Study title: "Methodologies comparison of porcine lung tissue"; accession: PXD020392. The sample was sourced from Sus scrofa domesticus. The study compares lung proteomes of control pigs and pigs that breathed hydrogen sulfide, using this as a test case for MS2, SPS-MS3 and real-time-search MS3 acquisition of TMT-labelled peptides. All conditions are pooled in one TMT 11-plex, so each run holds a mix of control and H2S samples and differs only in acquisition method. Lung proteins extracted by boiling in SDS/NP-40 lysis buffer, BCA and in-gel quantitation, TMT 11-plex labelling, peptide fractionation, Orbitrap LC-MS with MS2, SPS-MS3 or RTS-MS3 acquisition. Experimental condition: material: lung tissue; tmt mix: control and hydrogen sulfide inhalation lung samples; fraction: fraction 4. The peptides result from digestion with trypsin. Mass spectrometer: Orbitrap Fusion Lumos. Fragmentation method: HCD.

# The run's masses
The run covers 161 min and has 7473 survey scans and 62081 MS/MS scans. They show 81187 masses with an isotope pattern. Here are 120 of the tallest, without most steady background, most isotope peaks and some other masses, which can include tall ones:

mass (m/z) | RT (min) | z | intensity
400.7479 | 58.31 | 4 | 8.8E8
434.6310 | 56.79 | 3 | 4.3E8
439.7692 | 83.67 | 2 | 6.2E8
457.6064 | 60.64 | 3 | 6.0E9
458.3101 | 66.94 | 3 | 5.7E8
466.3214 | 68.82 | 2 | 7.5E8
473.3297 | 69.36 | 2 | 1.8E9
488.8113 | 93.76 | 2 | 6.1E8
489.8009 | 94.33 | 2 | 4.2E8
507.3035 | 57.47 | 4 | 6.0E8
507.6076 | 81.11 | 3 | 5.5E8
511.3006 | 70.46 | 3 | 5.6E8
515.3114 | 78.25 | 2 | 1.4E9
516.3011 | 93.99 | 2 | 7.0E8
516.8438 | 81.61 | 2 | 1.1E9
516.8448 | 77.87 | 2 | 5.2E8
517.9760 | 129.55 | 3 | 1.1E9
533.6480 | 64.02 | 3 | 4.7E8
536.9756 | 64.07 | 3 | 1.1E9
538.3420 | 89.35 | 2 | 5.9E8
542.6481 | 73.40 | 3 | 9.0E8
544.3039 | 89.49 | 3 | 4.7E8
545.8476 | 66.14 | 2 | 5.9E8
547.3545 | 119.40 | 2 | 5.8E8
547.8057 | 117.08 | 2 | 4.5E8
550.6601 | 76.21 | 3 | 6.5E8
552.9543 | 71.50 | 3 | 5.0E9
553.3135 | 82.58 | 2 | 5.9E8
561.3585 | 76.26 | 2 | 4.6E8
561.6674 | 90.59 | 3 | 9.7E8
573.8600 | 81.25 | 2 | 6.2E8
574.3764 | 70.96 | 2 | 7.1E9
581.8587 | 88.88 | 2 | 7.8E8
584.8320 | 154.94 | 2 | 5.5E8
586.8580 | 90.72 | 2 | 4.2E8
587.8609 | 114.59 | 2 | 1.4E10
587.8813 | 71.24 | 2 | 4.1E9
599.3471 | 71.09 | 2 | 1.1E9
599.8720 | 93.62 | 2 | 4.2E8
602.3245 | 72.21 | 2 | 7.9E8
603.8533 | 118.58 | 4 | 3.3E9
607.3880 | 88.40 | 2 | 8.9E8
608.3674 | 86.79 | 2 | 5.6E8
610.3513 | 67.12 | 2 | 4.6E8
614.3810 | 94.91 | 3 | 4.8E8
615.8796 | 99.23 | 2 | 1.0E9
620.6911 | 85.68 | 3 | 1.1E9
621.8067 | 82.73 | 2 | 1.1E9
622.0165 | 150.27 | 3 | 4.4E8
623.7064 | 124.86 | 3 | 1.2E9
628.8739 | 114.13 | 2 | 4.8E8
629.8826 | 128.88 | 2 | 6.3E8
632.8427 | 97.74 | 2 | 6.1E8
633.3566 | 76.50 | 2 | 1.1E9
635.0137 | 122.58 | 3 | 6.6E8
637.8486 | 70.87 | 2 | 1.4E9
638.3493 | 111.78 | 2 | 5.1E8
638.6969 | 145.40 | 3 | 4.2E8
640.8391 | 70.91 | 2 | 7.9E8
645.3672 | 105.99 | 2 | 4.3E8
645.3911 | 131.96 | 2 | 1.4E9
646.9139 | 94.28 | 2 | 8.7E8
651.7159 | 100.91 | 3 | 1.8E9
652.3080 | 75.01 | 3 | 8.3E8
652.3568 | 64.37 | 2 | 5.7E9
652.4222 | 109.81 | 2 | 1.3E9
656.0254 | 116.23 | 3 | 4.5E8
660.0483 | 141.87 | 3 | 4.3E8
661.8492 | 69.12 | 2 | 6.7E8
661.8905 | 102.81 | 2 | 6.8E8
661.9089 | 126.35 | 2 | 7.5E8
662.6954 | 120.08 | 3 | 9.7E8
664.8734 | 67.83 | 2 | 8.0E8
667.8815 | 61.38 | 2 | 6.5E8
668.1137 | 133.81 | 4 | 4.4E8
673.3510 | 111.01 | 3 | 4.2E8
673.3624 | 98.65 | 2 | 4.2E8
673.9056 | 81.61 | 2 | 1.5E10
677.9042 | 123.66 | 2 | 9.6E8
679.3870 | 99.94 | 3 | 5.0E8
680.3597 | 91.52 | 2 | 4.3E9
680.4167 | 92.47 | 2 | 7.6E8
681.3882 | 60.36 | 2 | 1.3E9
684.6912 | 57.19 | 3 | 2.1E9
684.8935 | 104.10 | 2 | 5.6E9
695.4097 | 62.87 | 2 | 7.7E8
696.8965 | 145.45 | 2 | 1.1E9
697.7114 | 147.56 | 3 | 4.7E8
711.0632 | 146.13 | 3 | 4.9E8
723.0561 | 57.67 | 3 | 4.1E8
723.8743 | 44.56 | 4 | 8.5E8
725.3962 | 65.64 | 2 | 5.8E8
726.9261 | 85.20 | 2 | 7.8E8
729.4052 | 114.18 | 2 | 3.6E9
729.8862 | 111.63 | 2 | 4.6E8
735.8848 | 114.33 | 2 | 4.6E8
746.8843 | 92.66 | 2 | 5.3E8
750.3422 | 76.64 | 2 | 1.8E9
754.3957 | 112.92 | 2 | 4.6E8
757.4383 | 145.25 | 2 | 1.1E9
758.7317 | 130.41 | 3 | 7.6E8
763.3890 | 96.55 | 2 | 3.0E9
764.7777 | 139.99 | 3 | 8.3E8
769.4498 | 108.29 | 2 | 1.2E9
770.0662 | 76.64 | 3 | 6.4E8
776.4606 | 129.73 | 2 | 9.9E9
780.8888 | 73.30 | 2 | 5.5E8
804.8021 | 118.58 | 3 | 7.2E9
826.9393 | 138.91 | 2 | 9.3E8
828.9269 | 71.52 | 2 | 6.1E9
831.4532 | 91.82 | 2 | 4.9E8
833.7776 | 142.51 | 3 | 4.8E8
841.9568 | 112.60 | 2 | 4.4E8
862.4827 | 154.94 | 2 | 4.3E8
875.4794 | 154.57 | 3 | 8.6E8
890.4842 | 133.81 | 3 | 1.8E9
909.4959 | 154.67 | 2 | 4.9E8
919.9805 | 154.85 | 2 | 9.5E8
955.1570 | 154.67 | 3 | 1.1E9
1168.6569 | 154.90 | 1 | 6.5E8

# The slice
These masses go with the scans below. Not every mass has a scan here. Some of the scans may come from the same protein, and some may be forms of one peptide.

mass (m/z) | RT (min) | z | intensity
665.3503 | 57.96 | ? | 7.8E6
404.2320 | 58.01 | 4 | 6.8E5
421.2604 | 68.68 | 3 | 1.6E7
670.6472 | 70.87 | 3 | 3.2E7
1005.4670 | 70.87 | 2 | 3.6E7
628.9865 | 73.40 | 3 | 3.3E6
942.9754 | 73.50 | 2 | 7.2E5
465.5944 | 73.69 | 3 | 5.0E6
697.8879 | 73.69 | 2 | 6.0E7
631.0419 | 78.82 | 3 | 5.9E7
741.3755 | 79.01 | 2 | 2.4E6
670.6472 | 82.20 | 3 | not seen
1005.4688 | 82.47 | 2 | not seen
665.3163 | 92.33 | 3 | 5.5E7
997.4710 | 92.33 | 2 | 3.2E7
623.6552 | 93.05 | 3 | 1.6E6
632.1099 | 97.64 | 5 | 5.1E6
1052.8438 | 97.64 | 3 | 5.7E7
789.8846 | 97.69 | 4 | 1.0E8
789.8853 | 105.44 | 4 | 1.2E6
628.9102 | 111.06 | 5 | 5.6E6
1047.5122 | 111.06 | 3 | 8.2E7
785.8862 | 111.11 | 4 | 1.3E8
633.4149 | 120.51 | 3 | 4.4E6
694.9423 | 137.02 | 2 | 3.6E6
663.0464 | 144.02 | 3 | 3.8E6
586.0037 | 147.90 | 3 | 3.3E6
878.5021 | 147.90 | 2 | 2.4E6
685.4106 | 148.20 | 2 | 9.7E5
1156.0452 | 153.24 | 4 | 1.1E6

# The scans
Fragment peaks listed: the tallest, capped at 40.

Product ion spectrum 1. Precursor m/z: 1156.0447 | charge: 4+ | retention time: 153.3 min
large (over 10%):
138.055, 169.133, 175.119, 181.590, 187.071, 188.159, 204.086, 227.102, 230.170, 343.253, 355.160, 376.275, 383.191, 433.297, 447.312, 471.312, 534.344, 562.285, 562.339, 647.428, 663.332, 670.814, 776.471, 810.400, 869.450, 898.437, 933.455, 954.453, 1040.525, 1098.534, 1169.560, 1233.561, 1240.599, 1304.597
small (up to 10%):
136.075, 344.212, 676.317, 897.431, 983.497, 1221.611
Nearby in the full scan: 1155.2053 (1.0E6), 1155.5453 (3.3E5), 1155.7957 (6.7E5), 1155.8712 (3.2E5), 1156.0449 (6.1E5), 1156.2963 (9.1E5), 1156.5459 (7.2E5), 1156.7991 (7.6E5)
Possible sequences: unknown
Some peaks fit a peptide that may have been co-isolated: (tmt)-NSMTFSGPVEDM(ox)FGYTVQQYENEEGK(tmt) (3+), giving y1 376.275, y2 433.297, b3 562.285, y3 562.339, b4 663.332, b5 810.400, b6 897.431, b7 954.453

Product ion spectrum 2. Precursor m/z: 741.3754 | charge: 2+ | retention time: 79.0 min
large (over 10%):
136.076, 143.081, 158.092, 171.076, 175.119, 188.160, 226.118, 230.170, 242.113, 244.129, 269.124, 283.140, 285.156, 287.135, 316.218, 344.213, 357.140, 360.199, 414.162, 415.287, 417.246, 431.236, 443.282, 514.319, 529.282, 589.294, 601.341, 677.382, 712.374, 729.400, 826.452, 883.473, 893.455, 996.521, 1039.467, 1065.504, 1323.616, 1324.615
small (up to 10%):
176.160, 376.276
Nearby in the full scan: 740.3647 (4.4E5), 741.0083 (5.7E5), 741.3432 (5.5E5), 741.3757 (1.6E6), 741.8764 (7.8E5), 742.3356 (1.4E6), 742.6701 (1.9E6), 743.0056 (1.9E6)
Possible sequences:
1) (tmt)-NVAYTDGDLER - confident
Assigned peaks:
imm Y	136.076
y1-NH3	158.092
y1	175.119
tag ion	230.170
y2-NH3	287.135
a1	316.218
b1	344.213
a2	415.287
y3	417.246
b2	443.282
b3	514.319
y5	589.294
b4	677.382
b6	893.455
y9	1039.467
b8	1065.504

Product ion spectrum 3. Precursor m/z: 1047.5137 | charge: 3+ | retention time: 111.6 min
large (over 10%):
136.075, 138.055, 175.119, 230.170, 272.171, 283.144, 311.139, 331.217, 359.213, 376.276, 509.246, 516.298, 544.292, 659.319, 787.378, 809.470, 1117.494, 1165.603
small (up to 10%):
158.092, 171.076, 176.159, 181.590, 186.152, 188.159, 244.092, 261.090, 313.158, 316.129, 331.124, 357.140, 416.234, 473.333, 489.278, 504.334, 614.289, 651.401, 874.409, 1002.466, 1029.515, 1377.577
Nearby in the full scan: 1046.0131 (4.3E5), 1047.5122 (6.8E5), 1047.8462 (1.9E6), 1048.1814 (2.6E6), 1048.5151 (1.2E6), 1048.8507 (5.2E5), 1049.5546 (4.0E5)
Possible sequences:
1) (tmt)-EGQDQSQDMELVETRPSGDGTFQK(tmt) - confident
Assigned peaks:
tag ion	230.170
int QD	244.092
int ME	261.090
int DQS	331.124
a1	331.217
int PSGD	357.140
b1	359.213
y1	376.276
b2	416.234
y2	504.334
a3	516.298
b3	544.292
y3	651.401
b4	659.319
b5	787.378
y5	809.470
b6	874.409
b7	1002.466
b8	1117.494
y9	1165.603
b10	1377.577

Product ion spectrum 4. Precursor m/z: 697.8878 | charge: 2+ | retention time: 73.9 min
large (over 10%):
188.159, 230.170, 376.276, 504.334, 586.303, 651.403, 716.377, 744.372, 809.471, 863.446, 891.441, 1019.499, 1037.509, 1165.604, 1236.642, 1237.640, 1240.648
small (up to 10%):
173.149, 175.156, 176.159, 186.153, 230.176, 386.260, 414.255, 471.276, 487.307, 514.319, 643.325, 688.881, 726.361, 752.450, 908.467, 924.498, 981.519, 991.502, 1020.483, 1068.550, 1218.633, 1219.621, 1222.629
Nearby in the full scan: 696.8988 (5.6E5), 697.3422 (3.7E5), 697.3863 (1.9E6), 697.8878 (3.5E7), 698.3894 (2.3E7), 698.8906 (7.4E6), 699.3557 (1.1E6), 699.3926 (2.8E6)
Relative to scan 3, this peptide measures about 1745.76 Da lighter. Shared peaks include that scan's y1, y2, y3 and y5.
Possible sequences:
1) (tmt)-PSGDGTFQK(tmt) - confident
Assigned peaks:
tag ion	230.170
y1	376.276
a2	386.260
b2	414.255
b3	471.276
y2-NH3	487.307
y2	504.334
b4	586.303
b5	643.325
y3	651.403
precursor-H2O^2	688.881
a6	716.377
b6-H2O	726.361
b6	744.372
y4	752.450
y5	809.471
a7	863.446
b7	891.441
y6	924.498
y7	981.519
a8	991.502
b8	1019.499
y8	1068.550

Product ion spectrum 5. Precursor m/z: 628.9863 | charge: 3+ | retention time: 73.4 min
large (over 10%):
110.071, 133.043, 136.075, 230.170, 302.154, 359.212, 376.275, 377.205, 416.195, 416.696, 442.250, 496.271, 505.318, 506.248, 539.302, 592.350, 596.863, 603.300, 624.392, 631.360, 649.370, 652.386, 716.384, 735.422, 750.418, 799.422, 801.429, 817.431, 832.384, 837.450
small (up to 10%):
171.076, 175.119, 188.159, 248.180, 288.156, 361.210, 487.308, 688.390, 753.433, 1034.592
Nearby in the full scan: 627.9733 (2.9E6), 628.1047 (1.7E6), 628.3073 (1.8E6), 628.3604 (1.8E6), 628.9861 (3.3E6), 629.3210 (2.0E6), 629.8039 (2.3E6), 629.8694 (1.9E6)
Possible sequences:
1) (tmt)-M(ox)EPLTC(cam)ASTGSEK(tmt) - confident
Assigned peaks:
imm C(cam)	133.043
tag ion	230.170
y1	376.275
b1	377.205
b2-CH4SO	442.250
y2-H2O	487.308
y2	505.318
b2	506.248
b3-CH4SO	539.302
y3	592.350
b3	603.300
y4-H2O	631.360
y4	649.370
b4-CH4SO	652.386
a4	688.390
b4	716.384
y5	750.418
b5-CH4SO	753.433
b5-H2O	799.422
b5	817.431
y6	837.450

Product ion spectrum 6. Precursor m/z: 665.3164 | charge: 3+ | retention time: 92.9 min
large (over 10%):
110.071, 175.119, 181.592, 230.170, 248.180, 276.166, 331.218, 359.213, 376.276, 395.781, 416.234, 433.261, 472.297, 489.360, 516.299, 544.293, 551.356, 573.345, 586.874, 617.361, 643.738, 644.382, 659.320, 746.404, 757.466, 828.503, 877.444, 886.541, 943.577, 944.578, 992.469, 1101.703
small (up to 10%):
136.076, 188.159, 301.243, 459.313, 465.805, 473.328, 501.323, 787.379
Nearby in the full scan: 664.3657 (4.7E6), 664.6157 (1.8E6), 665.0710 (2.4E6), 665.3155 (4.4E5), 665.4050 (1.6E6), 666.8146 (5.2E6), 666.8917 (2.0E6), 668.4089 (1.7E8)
Relative to scan 3, this peptide measures about 1146.59 Da lighter. The peaks in common include that scan's b1, b2, b3, b4 and b5.
Possible sequences:
1) (tmt)-EGQDQSQDMELVETR - confident
Assigned peaks:
y1	175.119
tag ion	230.170
y2	276.166
a1	331.218
b1	359.213
b2	416.234
a3	516.299
b3	544.293
y5	617.361
b4	659.320
y6	746.404
b5	787.379
y7	877.444
y8	992.469

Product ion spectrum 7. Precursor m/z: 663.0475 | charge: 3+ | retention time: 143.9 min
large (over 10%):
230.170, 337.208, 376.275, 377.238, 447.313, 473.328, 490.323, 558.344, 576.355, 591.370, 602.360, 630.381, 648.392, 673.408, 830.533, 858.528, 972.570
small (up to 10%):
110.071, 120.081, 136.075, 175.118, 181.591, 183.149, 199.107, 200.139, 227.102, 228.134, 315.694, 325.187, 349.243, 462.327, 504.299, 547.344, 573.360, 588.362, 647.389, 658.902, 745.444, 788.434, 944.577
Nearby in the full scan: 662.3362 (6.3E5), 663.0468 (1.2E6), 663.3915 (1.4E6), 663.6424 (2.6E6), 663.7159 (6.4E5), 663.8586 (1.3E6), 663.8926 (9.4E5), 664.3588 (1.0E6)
Possible sequences:
1) (tmt)-FLTGPLNLNDPEAK(tmt) - confident
Assigned peaks:
imm F	120.081
int PE-CO	199.107
int LN-CO	200.139
int PE	227.102
int LN	228.134
tag ion	230.170
int PLN	325.187
y4^2	337.208
a1	349.243
y1	376.275
b1	377.238
y2	447.313
a2	462.327
b2	490.323
y3-H2O	558.344
b3-H2O	573.360
y3	576.355
b3	591.370
b4-H2O	630.381
b4	648.392
y4	673.408
b5	745.444
y5	788.434
a6	830.533
b6	858.528
a7	944.577
b7	972.570

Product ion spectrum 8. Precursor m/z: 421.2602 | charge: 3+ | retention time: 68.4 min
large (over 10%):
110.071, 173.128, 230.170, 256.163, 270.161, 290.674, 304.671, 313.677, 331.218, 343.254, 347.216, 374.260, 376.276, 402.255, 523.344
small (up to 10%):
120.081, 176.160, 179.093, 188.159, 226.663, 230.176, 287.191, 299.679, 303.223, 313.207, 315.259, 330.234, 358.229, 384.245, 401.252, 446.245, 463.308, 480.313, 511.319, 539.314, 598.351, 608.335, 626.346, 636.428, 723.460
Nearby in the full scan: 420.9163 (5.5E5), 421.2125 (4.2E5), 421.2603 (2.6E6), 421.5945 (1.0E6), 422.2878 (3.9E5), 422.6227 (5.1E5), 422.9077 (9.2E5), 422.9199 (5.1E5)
Possible sequences:
1) (tmt)-TAHSLFK(tmt) - confident
Assigned peaks:
imm H	110.071
imm F	120.081
tag ion	230.170
b3^2	270.161
a1	303.223
b4-H2O^2	304.671
b4^2	313.677
b1	331.218
a2	374.260
y1	376.276
b2-H2O	384.245
b2	402.255
a3	511.319
y2	523.344
b3	539.314
a4	598.351
b4-H2O	608.335
b4	626.346
y3	636.428
y4	723.460

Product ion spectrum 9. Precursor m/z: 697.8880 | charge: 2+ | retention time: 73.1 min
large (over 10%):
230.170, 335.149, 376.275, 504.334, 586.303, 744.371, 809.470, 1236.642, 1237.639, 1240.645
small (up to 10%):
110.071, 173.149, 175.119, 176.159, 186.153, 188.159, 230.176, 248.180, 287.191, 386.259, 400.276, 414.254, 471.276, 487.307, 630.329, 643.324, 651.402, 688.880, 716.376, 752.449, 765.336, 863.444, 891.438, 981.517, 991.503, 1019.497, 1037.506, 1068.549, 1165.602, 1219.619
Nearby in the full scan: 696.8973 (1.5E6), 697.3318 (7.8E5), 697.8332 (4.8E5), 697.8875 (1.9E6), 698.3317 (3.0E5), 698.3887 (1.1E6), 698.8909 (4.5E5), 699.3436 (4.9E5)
Same precursor as scan 4. Shared peaks include scan 4's b8, y1, y2, y3, y4, y5, y7 and y8.
Possible sequences:
1) (tmt)-PSGDGTFQK(tmt) - confident
Assigned peaks:
tag ion	230.170
y1	376.275
a2	386.259
b2	414.254
b3	471.276
y2-NH3	487.307
y2	504.334
b4	586.303
b5	643.324
y3	651.402
precursor-H2O^2	688.880
a6	716.376
b6	744.371
y4	752.449
y5	809.470
a7	863.444
b7	891.438
y7	981.517
a8	991.503
b8	1019.497
y8	1068.549

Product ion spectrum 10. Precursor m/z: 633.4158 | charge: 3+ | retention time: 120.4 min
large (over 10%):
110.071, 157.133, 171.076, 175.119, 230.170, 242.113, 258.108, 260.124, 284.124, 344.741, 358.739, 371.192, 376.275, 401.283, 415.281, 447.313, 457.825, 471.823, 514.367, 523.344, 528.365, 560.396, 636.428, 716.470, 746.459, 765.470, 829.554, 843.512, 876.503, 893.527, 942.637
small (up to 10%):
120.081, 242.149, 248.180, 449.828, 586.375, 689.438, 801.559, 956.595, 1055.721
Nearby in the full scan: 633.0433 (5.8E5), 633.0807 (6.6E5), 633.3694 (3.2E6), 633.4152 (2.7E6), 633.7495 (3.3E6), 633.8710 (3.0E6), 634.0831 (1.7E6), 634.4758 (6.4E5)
Possible sequences:
1) (tmt)-EK(tmt)IIIPEIQK(tmt) - confident
Assigned peaks:
tag ion	230.170
b2^2	358.739
int EIQ	371.192
y1	376.275
b3^2	415.281
b4^2	471.823
b5^2	528.365
b8-NH3^2	689.438
b2	716.470
y4	746.459
a3	801.559
b3	829.554
y5	843.512
b4	942.637
y6	956.595
b5	1055.721

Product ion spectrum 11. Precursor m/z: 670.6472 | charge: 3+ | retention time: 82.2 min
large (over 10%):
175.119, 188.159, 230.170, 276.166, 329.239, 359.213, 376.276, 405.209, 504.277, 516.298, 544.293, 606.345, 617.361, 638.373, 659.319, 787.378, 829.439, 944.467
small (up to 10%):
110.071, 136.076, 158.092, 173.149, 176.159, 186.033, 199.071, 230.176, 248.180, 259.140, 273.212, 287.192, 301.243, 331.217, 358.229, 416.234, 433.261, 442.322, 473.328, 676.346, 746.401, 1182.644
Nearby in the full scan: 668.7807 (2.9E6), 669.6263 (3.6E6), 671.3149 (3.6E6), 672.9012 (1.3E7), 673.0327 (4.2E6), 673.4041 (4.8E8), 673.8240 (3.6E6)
Compared with scan 6, the neutral mass is about 15.99 Da heavier. Recurring here: that scan's b2, b3, b4, b5, y1, y2, y5 and y6.
Possible sequences:
1) (tmt)-EGQDQSQDM(ox)ELVETR - confident
Assigned peaks:
y1-NH3	158.092
y1	175.119
tag ion	230.170
y2-NH3	259.140
y2	276.166
a1	331.217
b1	359.213
y3	405.209
b2	416.234
y4	504.277
a3	516.298
b3	544.293
y5	617.361
b4	659.319
y6	746.401
b5	787.378
y7-CH4SO	829.439
y8-CH4SO	944.467

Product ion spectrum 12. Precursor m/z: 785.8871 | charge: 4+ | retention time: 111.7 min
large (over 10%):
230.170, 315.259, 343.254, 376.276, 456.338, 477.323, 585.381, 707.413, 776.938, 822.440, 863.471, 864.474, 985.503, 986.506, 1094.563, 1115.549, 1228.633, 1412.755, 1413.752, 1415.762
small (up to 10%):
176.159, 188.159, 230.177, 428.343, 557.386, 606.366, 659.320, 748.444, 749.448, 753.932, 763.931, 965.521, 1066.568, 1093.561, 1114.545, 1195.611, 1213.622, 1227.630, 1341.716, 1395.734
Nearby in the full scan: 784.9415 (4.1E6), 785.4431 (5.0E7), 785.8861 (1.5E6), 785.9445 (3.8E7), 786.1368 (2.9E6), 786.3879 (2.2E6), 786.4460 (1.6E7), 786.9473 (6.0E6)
Possible sequences:
1) (tmt)-EGQDQSQDMELVETRPSGDGTFQK(tmt) - possible
Assigned peaks:
tag ion	230.170
y1	376.276
b4	659.320

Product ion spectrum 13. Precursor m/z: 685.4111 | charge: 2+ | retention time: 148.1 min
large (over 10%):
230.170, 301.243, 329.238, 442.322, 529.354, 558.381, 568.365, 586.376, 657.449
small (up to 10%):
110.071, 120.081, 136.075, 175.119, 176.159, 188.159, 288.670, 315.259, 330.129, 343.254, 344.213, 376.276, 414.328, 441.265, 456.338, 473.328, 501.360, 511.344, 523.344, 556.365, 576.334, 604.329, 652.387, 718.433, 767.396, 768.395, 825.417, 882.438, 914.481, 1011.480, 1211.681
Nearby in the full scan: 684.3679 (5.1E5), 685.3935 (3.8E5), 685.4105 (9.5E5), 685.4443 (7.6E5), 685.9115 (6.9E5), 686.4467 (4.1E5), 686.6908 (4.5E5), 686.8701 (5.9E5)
Possible sequences: none found

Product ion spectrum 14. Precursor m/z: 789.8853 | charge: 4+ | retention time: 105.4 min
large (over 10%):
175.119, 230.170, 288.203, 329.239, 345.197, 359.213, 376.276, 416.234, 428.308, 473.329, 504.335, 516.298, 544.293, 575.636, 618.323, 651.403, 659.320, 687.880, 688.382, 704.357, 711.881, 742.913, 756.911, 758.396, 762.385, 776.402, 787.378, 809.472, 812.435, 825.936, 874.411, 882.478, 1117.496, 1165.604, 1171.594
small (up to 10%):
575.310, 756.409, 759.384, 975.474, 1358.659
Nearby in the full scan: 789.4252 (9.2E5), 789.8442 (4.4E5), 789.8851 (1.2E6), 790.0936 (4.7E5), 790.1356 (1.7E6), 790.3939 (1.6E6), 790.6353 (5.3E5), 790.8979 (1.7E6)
Against scan 3, this peptide measures about 15.99 Da heavier. The peaks in common include scan 3's b5, b6, b8, y1, y2, y3, y5 and y9.
Possible sequences:
1) (tmt)-EGQDQSQDM(ox)ELVETRPSGDGTFQK(tmt) - confident
Assigned peaks:
tag ion	230.170
b1	359.213
y1	376.276
b2	416.234
y2	504.335
a3	516.298
b3	544.293
y3	651.403
b4	659.320
y11^2	711.881
a5	759.384
y12^2	776.402
b5	787.378
y5	809.472
y13^2	825.936
b6	874.411
y14^2	882.478
b8	1117.496
y9	1165.604

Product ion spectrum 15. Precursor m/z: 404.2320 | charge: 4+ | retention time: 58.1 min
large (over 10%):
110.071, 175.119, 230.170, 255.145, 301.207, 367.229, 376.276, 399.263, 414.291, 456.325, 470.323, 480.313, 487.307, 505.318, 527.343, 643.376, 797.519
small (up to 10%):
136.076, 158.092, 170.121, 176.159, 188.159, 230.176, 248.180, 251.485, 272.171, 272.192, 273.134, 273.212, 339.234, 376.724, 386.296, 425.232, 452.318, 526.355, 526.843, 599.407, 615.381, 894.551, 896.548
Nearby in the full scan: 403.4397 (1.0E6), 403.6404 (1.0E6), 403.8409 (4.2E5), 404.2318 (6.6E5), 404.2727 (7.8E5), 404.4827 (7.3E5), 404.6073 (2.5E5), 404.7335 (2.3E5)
Possible sequences:
1) (tmt)-HIYHSELEK(tmt) - confident
Assigned peaks:
imm H	110.071
imm Y	136.076
tag ion	230.170
a1	339.234
b1	367.229
y1	376.276
b5-H2O^2	425.232
a2	452.318
b2	480.313
y2-H2O	487.307
y2	505.318
a3	615.381
b3	643.376

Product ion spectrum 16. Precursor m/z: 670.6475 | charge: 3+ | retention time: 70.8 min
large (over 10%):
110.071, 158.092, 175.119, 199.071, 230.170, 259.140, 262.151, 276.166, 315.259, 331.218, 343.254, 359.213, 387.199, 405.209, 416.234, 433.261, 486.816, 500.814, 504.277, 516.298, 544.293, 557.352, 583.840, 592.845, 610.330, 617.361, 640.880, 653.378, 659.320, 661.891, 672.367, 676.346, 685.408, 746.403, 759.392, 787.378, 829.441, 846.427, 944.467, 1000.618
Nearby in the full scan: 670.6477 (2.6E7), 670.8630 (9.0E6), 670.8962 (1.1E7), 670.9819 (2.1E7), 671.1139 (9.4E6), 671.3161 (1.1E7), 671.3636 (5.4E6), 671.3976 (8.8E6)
Same precursor as scan 11, but 11 min earlier. Shared peaks include that scan's b4, b5, y1, y2, y3, y4, y5 and y6.
Possible sequences:
1) (tmt)-EGQDQSQDM(ox)ELVETR - confident
Assigned peaks:
y1-NH3	158.092
y1	175.119
tag ion	230.170
y2-NH3	259.140
y2	276.166
a1	331.218
b1	359.213
y3-H2O	387.199
y3	405.209
b2	416.234
y4	504.277
a3	516.298
b3	544.293
y5	617.361
b4	659.320
y6	746.403
b5	787.378
y7-CH4SO	829.441
y8-CH4SO	944.467

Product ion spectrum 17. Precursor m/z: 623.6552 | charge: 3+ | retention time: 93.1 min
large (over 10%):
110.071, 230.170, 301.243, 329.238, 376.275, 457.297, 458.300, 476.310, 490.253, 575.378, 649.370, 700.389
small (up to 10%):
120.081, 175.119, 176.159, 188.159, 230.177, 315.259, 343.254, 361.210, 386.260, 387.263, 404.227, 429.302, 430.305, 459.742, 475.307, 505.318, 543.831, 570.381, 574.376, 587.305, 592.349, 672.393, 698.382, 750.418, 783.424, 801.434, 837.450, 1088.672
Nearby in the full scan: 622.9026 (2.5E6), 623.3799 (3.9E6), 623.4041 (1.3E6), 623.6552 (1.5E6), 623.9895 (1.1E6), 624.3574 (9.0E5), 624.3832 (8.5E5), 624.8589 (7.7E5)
Against scan 5, the neutral mass is about 15.99 Da lighter. Recurring here: scan 5's y1, y2, y3, y4, y5 and y6. Shifted by that mass: scan 5's b1 to 361.210, b2 to 490.253, b3 to 587.305, b4 to 700.389, b5 to 801.434.
Possible sequences:
1) (tmt)-MEPLTC(cam)ASTGSEK(tmt) - confident
Assigned peaks:
tag ion	230.170
b1	361.210
y1	376.275
b2	490.253
y2	505.318
b3	587.305
y3	592.349
y4	649.370
a4	672.393
b4	700.389
y5	750.418
b5-H2O	783.424
b5	801.434
y6	837.450

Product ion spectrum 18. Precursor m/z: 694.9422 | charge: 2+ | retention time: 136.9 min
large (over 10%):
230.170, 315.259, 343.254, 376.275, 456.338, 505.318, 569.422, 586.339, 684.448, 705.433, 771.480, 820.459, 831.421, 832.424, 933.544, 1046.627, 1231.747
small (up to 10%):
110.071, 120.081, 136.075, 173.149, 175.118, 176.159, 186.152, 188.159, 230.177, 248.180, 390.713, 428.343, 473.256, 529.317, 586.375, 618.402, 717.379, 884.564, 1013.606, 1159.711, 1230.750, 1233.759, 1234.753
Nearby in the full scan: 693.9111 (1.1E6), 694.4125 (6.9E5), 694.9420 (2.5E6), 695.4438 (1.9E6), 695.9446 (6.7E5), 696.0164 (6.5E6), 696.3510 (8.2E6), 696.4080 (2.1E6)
Possible sequences:
1) (tmt)-LLIDSLEK(tmt) - confident
Assigned peaks:
tag ion	230.170
a1	315.259
b1	343.254
y1	376.275
a2	428.343
b2	456.338
y2	505.318
b3	569.422
y3	618.402
b4	684.448
y4	705.433
b5	771.480
y5	820.459
b6	884.564
y6	933.544
b7	1013.606
y7	1046.627

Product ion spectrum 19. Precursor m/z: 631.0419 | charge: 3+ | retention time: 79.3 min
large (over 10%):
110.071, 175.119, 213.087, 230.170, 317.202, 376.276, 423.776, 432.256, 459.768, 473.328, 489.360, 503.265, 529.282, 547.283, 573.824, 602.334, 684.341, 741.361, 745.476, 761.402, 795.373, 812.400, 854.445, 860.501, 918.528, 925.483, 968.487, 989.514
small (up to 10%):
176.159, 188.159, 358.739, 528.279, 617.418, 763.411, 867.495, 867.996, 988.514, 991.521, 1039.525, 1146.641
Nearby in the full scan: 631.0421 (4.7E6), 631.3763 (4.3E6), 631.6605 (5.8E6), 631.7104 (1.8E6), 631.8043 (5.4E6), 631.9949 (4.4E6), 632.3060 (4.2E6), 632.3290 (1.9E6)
Possible sequences:
1) (tmt)-K(tmt)QEEETAQLK(tmt) - confident
Assigned peaks:
tag ion	230.170
y1	376.276
y2	489.360
b6^2	602.334
y3	617.418
Likely co-fragmented peptide: (tmt)-SPDPDLNLQHDGTVR (3+), giving y1 175.119, y4 432.256, b3 529.282, y5 547.283, y6 684.341, b5 741.361, y7 812.400, b6 854.445, y8 925.483, b7 968.487, y9 1039.525

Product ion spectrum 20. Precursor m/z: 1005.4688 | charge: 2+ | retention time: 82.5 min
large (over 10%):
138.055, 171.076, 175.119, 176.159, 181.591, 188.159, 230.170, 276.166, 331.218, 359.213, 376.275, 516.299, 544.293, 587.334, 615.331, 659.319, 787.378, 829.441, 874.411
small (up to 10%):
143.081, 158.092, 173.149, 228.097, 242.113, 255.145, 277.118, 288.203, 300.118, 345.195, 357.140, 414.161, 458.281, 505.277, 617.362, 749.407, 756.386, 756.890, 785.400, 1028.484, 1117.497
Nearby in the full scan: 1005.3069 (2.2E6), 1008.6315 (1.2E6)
Same neutral mass as scan 16, in a different charge state, but 12 min later. Recurring here: scan 16's b1, b3, b4, b5, y1, y2 and y5.
Possible sequences:
1) (tmt)-EGQDQSQDM(ox)ELVETR - confident
Assigned peaks:
y1-NH3	158.092
y1	175.119
tag ion	230.170
y2	276.166
a1	331.218
b1	359.213
a3	516.299
b3	544.293
y5	617.362
b4	659.319
b5	787.378
y7-CH4SO	829.441
b6	874.411
b8	1117.497

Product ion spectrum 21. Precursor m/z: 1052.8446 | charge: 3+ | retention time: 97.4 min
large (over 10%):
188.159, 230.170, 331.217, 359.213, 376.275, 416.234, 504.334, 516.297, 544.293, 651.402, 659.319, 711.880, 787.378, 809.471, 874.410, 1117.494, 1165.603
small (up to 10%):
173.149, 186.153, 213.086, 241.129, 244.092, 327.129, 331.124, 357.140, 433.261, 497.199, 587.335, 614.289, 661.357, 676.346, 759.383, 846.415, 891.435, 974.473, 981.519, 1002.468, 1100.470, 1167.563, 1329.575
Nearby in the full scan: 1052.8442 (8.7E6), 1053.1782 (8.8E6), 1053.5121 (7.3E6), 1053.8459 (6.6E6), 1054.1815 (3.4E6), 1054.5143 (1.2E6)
Same neutral mass as scan 14, at another charge, but 8 min earlier. Shared peaks include that scan's b6, b8, y1, y2, y3, y5, y9 and y11^2.
Possible sequences:
1) (tmt)-EGQDQSQDM(ox)ELVETRPSGDGTFQK(tmt) - confident
Assigned peaks:
tag ion	230.170
int QD	244.092
int DQS	331.124
a1	331.217
int PSGD	357.140
b1	359.213
y1	376.275
b2	416.234
y2	504.334
a3	516.297
b3	544.293
y3	651.402
b4	659.319
y10^2	661.357
y11^2	711.880
a5	759.383
b5	787.378
y5	809.471
a6	846.415
b6	874.410
a7	974.473
y7	981.519
b7	1002.468
b8-NH3	1100.470
b8	1117.494
y9	1165.603
b10-CH4SO	1329.575

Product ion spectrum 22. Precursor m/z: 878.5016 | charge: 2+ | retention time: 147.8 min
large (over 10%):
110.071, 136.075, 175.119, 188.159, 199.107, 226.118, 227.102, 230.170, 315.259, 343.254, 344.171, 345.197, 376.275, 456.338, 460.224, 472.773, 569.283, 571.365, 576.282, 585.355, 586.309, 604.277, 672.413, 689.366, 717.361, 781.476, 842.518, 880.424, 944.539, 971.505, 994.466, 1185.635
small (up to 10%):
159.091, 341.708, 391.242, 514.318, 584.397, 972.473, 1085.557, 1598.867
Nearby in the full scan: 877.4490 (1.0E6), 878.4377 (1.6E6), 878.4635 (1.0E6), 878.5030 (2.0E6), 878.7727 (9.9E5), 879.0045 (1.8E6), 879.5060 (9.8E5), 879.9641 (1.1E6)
Possible sequences:
1) (tmt)-LLDTIGISQPQWR - confident
Assigned peaks:
imm W	159.091
y1	175.119
tag ion	230.170
a1	315.259
b1	343.254
y2-NH3	344.171
b2	456.338
y4-NH3	569.283
b3	571.365
y4	586.309
b4	672.413
b6	842.518
y8	971.505
y10	1185.635

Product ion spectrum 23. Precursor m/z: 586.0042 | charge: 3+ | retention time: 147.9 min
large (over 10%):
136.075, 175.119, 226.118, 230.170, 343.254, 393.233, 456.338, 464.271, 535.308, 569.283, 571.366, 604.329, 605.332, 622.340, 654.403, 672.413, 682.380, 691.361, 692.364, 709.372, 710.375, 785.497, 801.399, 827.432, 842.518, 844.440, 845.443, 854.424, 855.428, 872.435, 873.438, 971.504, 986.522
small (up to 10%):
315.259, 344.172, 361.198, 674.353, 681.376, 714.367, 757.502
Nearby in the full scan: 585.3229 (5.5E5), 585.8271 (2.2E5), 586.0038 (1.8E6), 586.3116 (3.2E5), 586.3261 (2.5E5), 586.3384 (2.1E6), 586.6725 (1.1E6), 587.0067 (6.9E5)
Same neutral mass as scan 22, at another charge and at about the same time. Shared peaks include that scan's b1, b2, b3, b4, b6, y1 and y8.
Possible sequences:
1) (tmt)-LLDTIGISQPQWR - confident
Assigned peaks:
y1	175.119
tag ion	230.170
a1	315.259
b1	343.254
y2-NH3	344.172
y2	361.198
b2	456.338
y4-NH3	569.283
b3	571.366
b4-H2O	654.403
b4	672.413
y5	714.367
a5	757.502
b5	785.497
y6	801.399
b6	842.518
y8	971.504

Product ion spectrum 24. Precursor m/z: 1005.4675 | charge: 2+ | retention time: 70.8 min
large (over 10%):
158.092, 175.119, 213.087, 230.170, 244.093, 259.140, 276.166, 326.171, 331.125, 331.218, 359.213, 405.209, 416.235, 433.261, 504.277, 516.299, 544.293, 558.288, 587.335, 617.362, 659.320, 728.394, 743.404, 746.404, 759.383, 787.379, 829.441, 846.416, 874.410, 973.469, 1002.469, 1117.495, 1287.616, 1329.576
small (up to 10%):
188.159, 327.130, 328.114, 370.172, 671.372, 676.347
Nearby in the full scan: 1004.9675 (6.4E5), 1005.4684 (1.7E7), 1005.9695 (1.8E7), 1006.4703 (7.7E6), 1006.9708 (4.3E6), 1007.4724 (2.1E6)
Same neutral mass as scan 16, at another charge and at about the same time. Shared peaks include scan 16's b4, b5, y1, y2, y3, y4, y5 and y6.
Possible sequences:
1) (tmt)-EGQDQSQDM(ox)ELVETR - confident
Assigned peaks:
y1-NH3	158.092
y1	175.119
tag ion	230.170
int QD	244.093
y2-NH3	259.140
y2	276.166
int DQS	331.125
a1	331.218
b1	359.213
y3	405.209
b2	416.235
y4	504.277
a3	516.299
b3	544.293
y5	617.362
b4	659.320
y6-H2O	728.394
y6	746.404
a5	759.383
b5	787.379
y7-CH4SO	829.441
a6	846.416
b6	874.410
precursor-CH4SO^2	973.469
b7	1002.469
b8	1117.495
y11-CH4SO	1287.616
b10-CH4SO	1329.576

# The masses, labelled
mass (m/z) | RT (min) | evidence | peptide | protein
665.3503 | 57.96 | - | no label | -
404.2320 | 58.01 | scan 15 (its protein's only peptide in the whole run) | (tmt)-HIYHSELEK(tmt) | PBX2 (rests on one peptide)
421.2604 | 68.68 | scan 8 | (tmt)-TAHSLFK(tmt) | CSE1L
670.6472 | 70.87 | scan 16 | (tmt)-EGQDQSQDM(ox)ELVETR | PD14
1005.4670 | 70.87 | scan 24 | (tmt)-EGQDQSQDM(ox)ELVETR | PD14
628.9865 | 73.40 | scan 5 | (tmt)-M(ox)EPLTC(cam)ASTGSEK(tmt) | ADAM10
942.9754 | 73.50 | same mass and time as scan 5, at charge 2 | (tmt)-M(ox)EPLTC(cam)ASTGSEK(tmt) | ADAM10
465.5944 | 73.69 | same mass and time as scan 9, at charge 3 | (tmt)-PSGDGTFQK(tmt) | PD14
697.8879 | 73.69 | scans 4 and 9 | (tmt)-PSGDGTFQK(tmt) | PD14
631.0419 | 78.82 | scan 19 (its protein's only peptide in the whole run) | (tmt)-K(tmt)QEEETAQLK(tmt) | RABGAP1L (rests on one peptide)
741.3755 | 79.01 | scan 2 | (tmt)-NVAYTDGDLER | Multifunctional protein CAD (A0A480YGC3)
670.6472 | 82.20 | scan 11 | (tmt)-EGQDQSQDM(ox)ELVETR | PD14
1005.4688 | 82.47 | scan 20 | (tmt)-EGQDQSQDM(ox)ELVETR | PD14
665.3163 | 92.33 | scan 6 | (tmt)-EGQDQSQDMELVETR | PD14
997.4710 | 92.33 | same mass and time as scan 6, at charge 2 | (tmt)-EGQDQSQDMELVETR | PD14
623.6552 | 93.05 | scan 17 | (tmt)-MEPLTC(cam)ASTGSEK(tmt) | ADAM10
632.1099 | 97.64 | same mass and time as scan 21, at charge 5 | (tmt)-EGQDQSQDM(ox)ELVETRPSGDGTFQK(tmt) | PD14
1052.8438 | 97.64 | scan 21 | (tmt)-EGQDQSQDM(ox)ELVETRPSGDGTFQK(tmt) | PD14
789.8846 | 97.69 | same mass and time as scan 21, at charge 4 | (tmt)-EGQDQSQDM(ox)ELVETRPSGDGTFQK(tmt) | PD14
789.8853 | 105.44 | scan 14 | (tmt)-EGQDQSQDM(ox)ELVETRPSGDGTFQK(tmt) | PD14
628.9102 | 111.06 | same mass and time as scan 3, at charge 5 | (tmt)-EGQDQSQDMELVETRPSGDGTFQK(tmt) | PD14
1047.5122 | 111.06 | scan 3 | (tmt)-EGQDQSQDMELVETRPSGDGTFQK(tmt) | PD14
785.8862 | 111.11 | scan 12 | (tmt)-EGQDQSQDMELVETRPSGDGTFQK(tmt) (uncertain) | PD14, if the peptide is right
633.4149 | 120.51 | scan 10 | (tmt)-EK(tmt)IIIPEIQK(tmt) | CSE1L
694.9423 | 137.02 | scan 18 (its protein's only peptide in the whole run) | (tmt)-LLIDSLEK(tmt) | TBC1D15 (rests on one peptide)
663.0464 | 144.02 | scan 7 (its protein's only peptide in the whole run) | (tmt)-FLTGPLNLNDPEAK(tmt) | CCZ1 (rests on one peptide)
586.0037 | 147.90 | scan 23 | (tmt)-LLDTIGISQPQWR | Multifunctional protein CAD (A0A480YGC3)
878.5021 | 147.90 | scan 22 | (tmt)-LLDTIGISQPQWR | Multifunctional protein CAD (A0A480YGC3)
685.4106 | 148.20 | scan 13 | no label | -
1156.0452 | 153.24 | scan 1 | no label | -

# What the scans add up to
- Scans 2, 22 and 23: 2 peptides of Multifunctional protein CAD (A0A480YGC3). These scans cover residues 1094-1106 and 1139-1149 of its 2265 residues.
- Scans 3, 4, 6, 9, 11, 14, 16, 20, 21 and 24: 3 peptides of MHC class I antigen (PD14, O19245). These scans cover residues 244-267 of its 364 residues. Scan 12 may belong here too.
- Scans 8 and 10: 2 peptides of Exportin-2 (CSE1L, A0A0B8RZM8). These scans cover residues 152-158 and 823-832 of its 971 residues.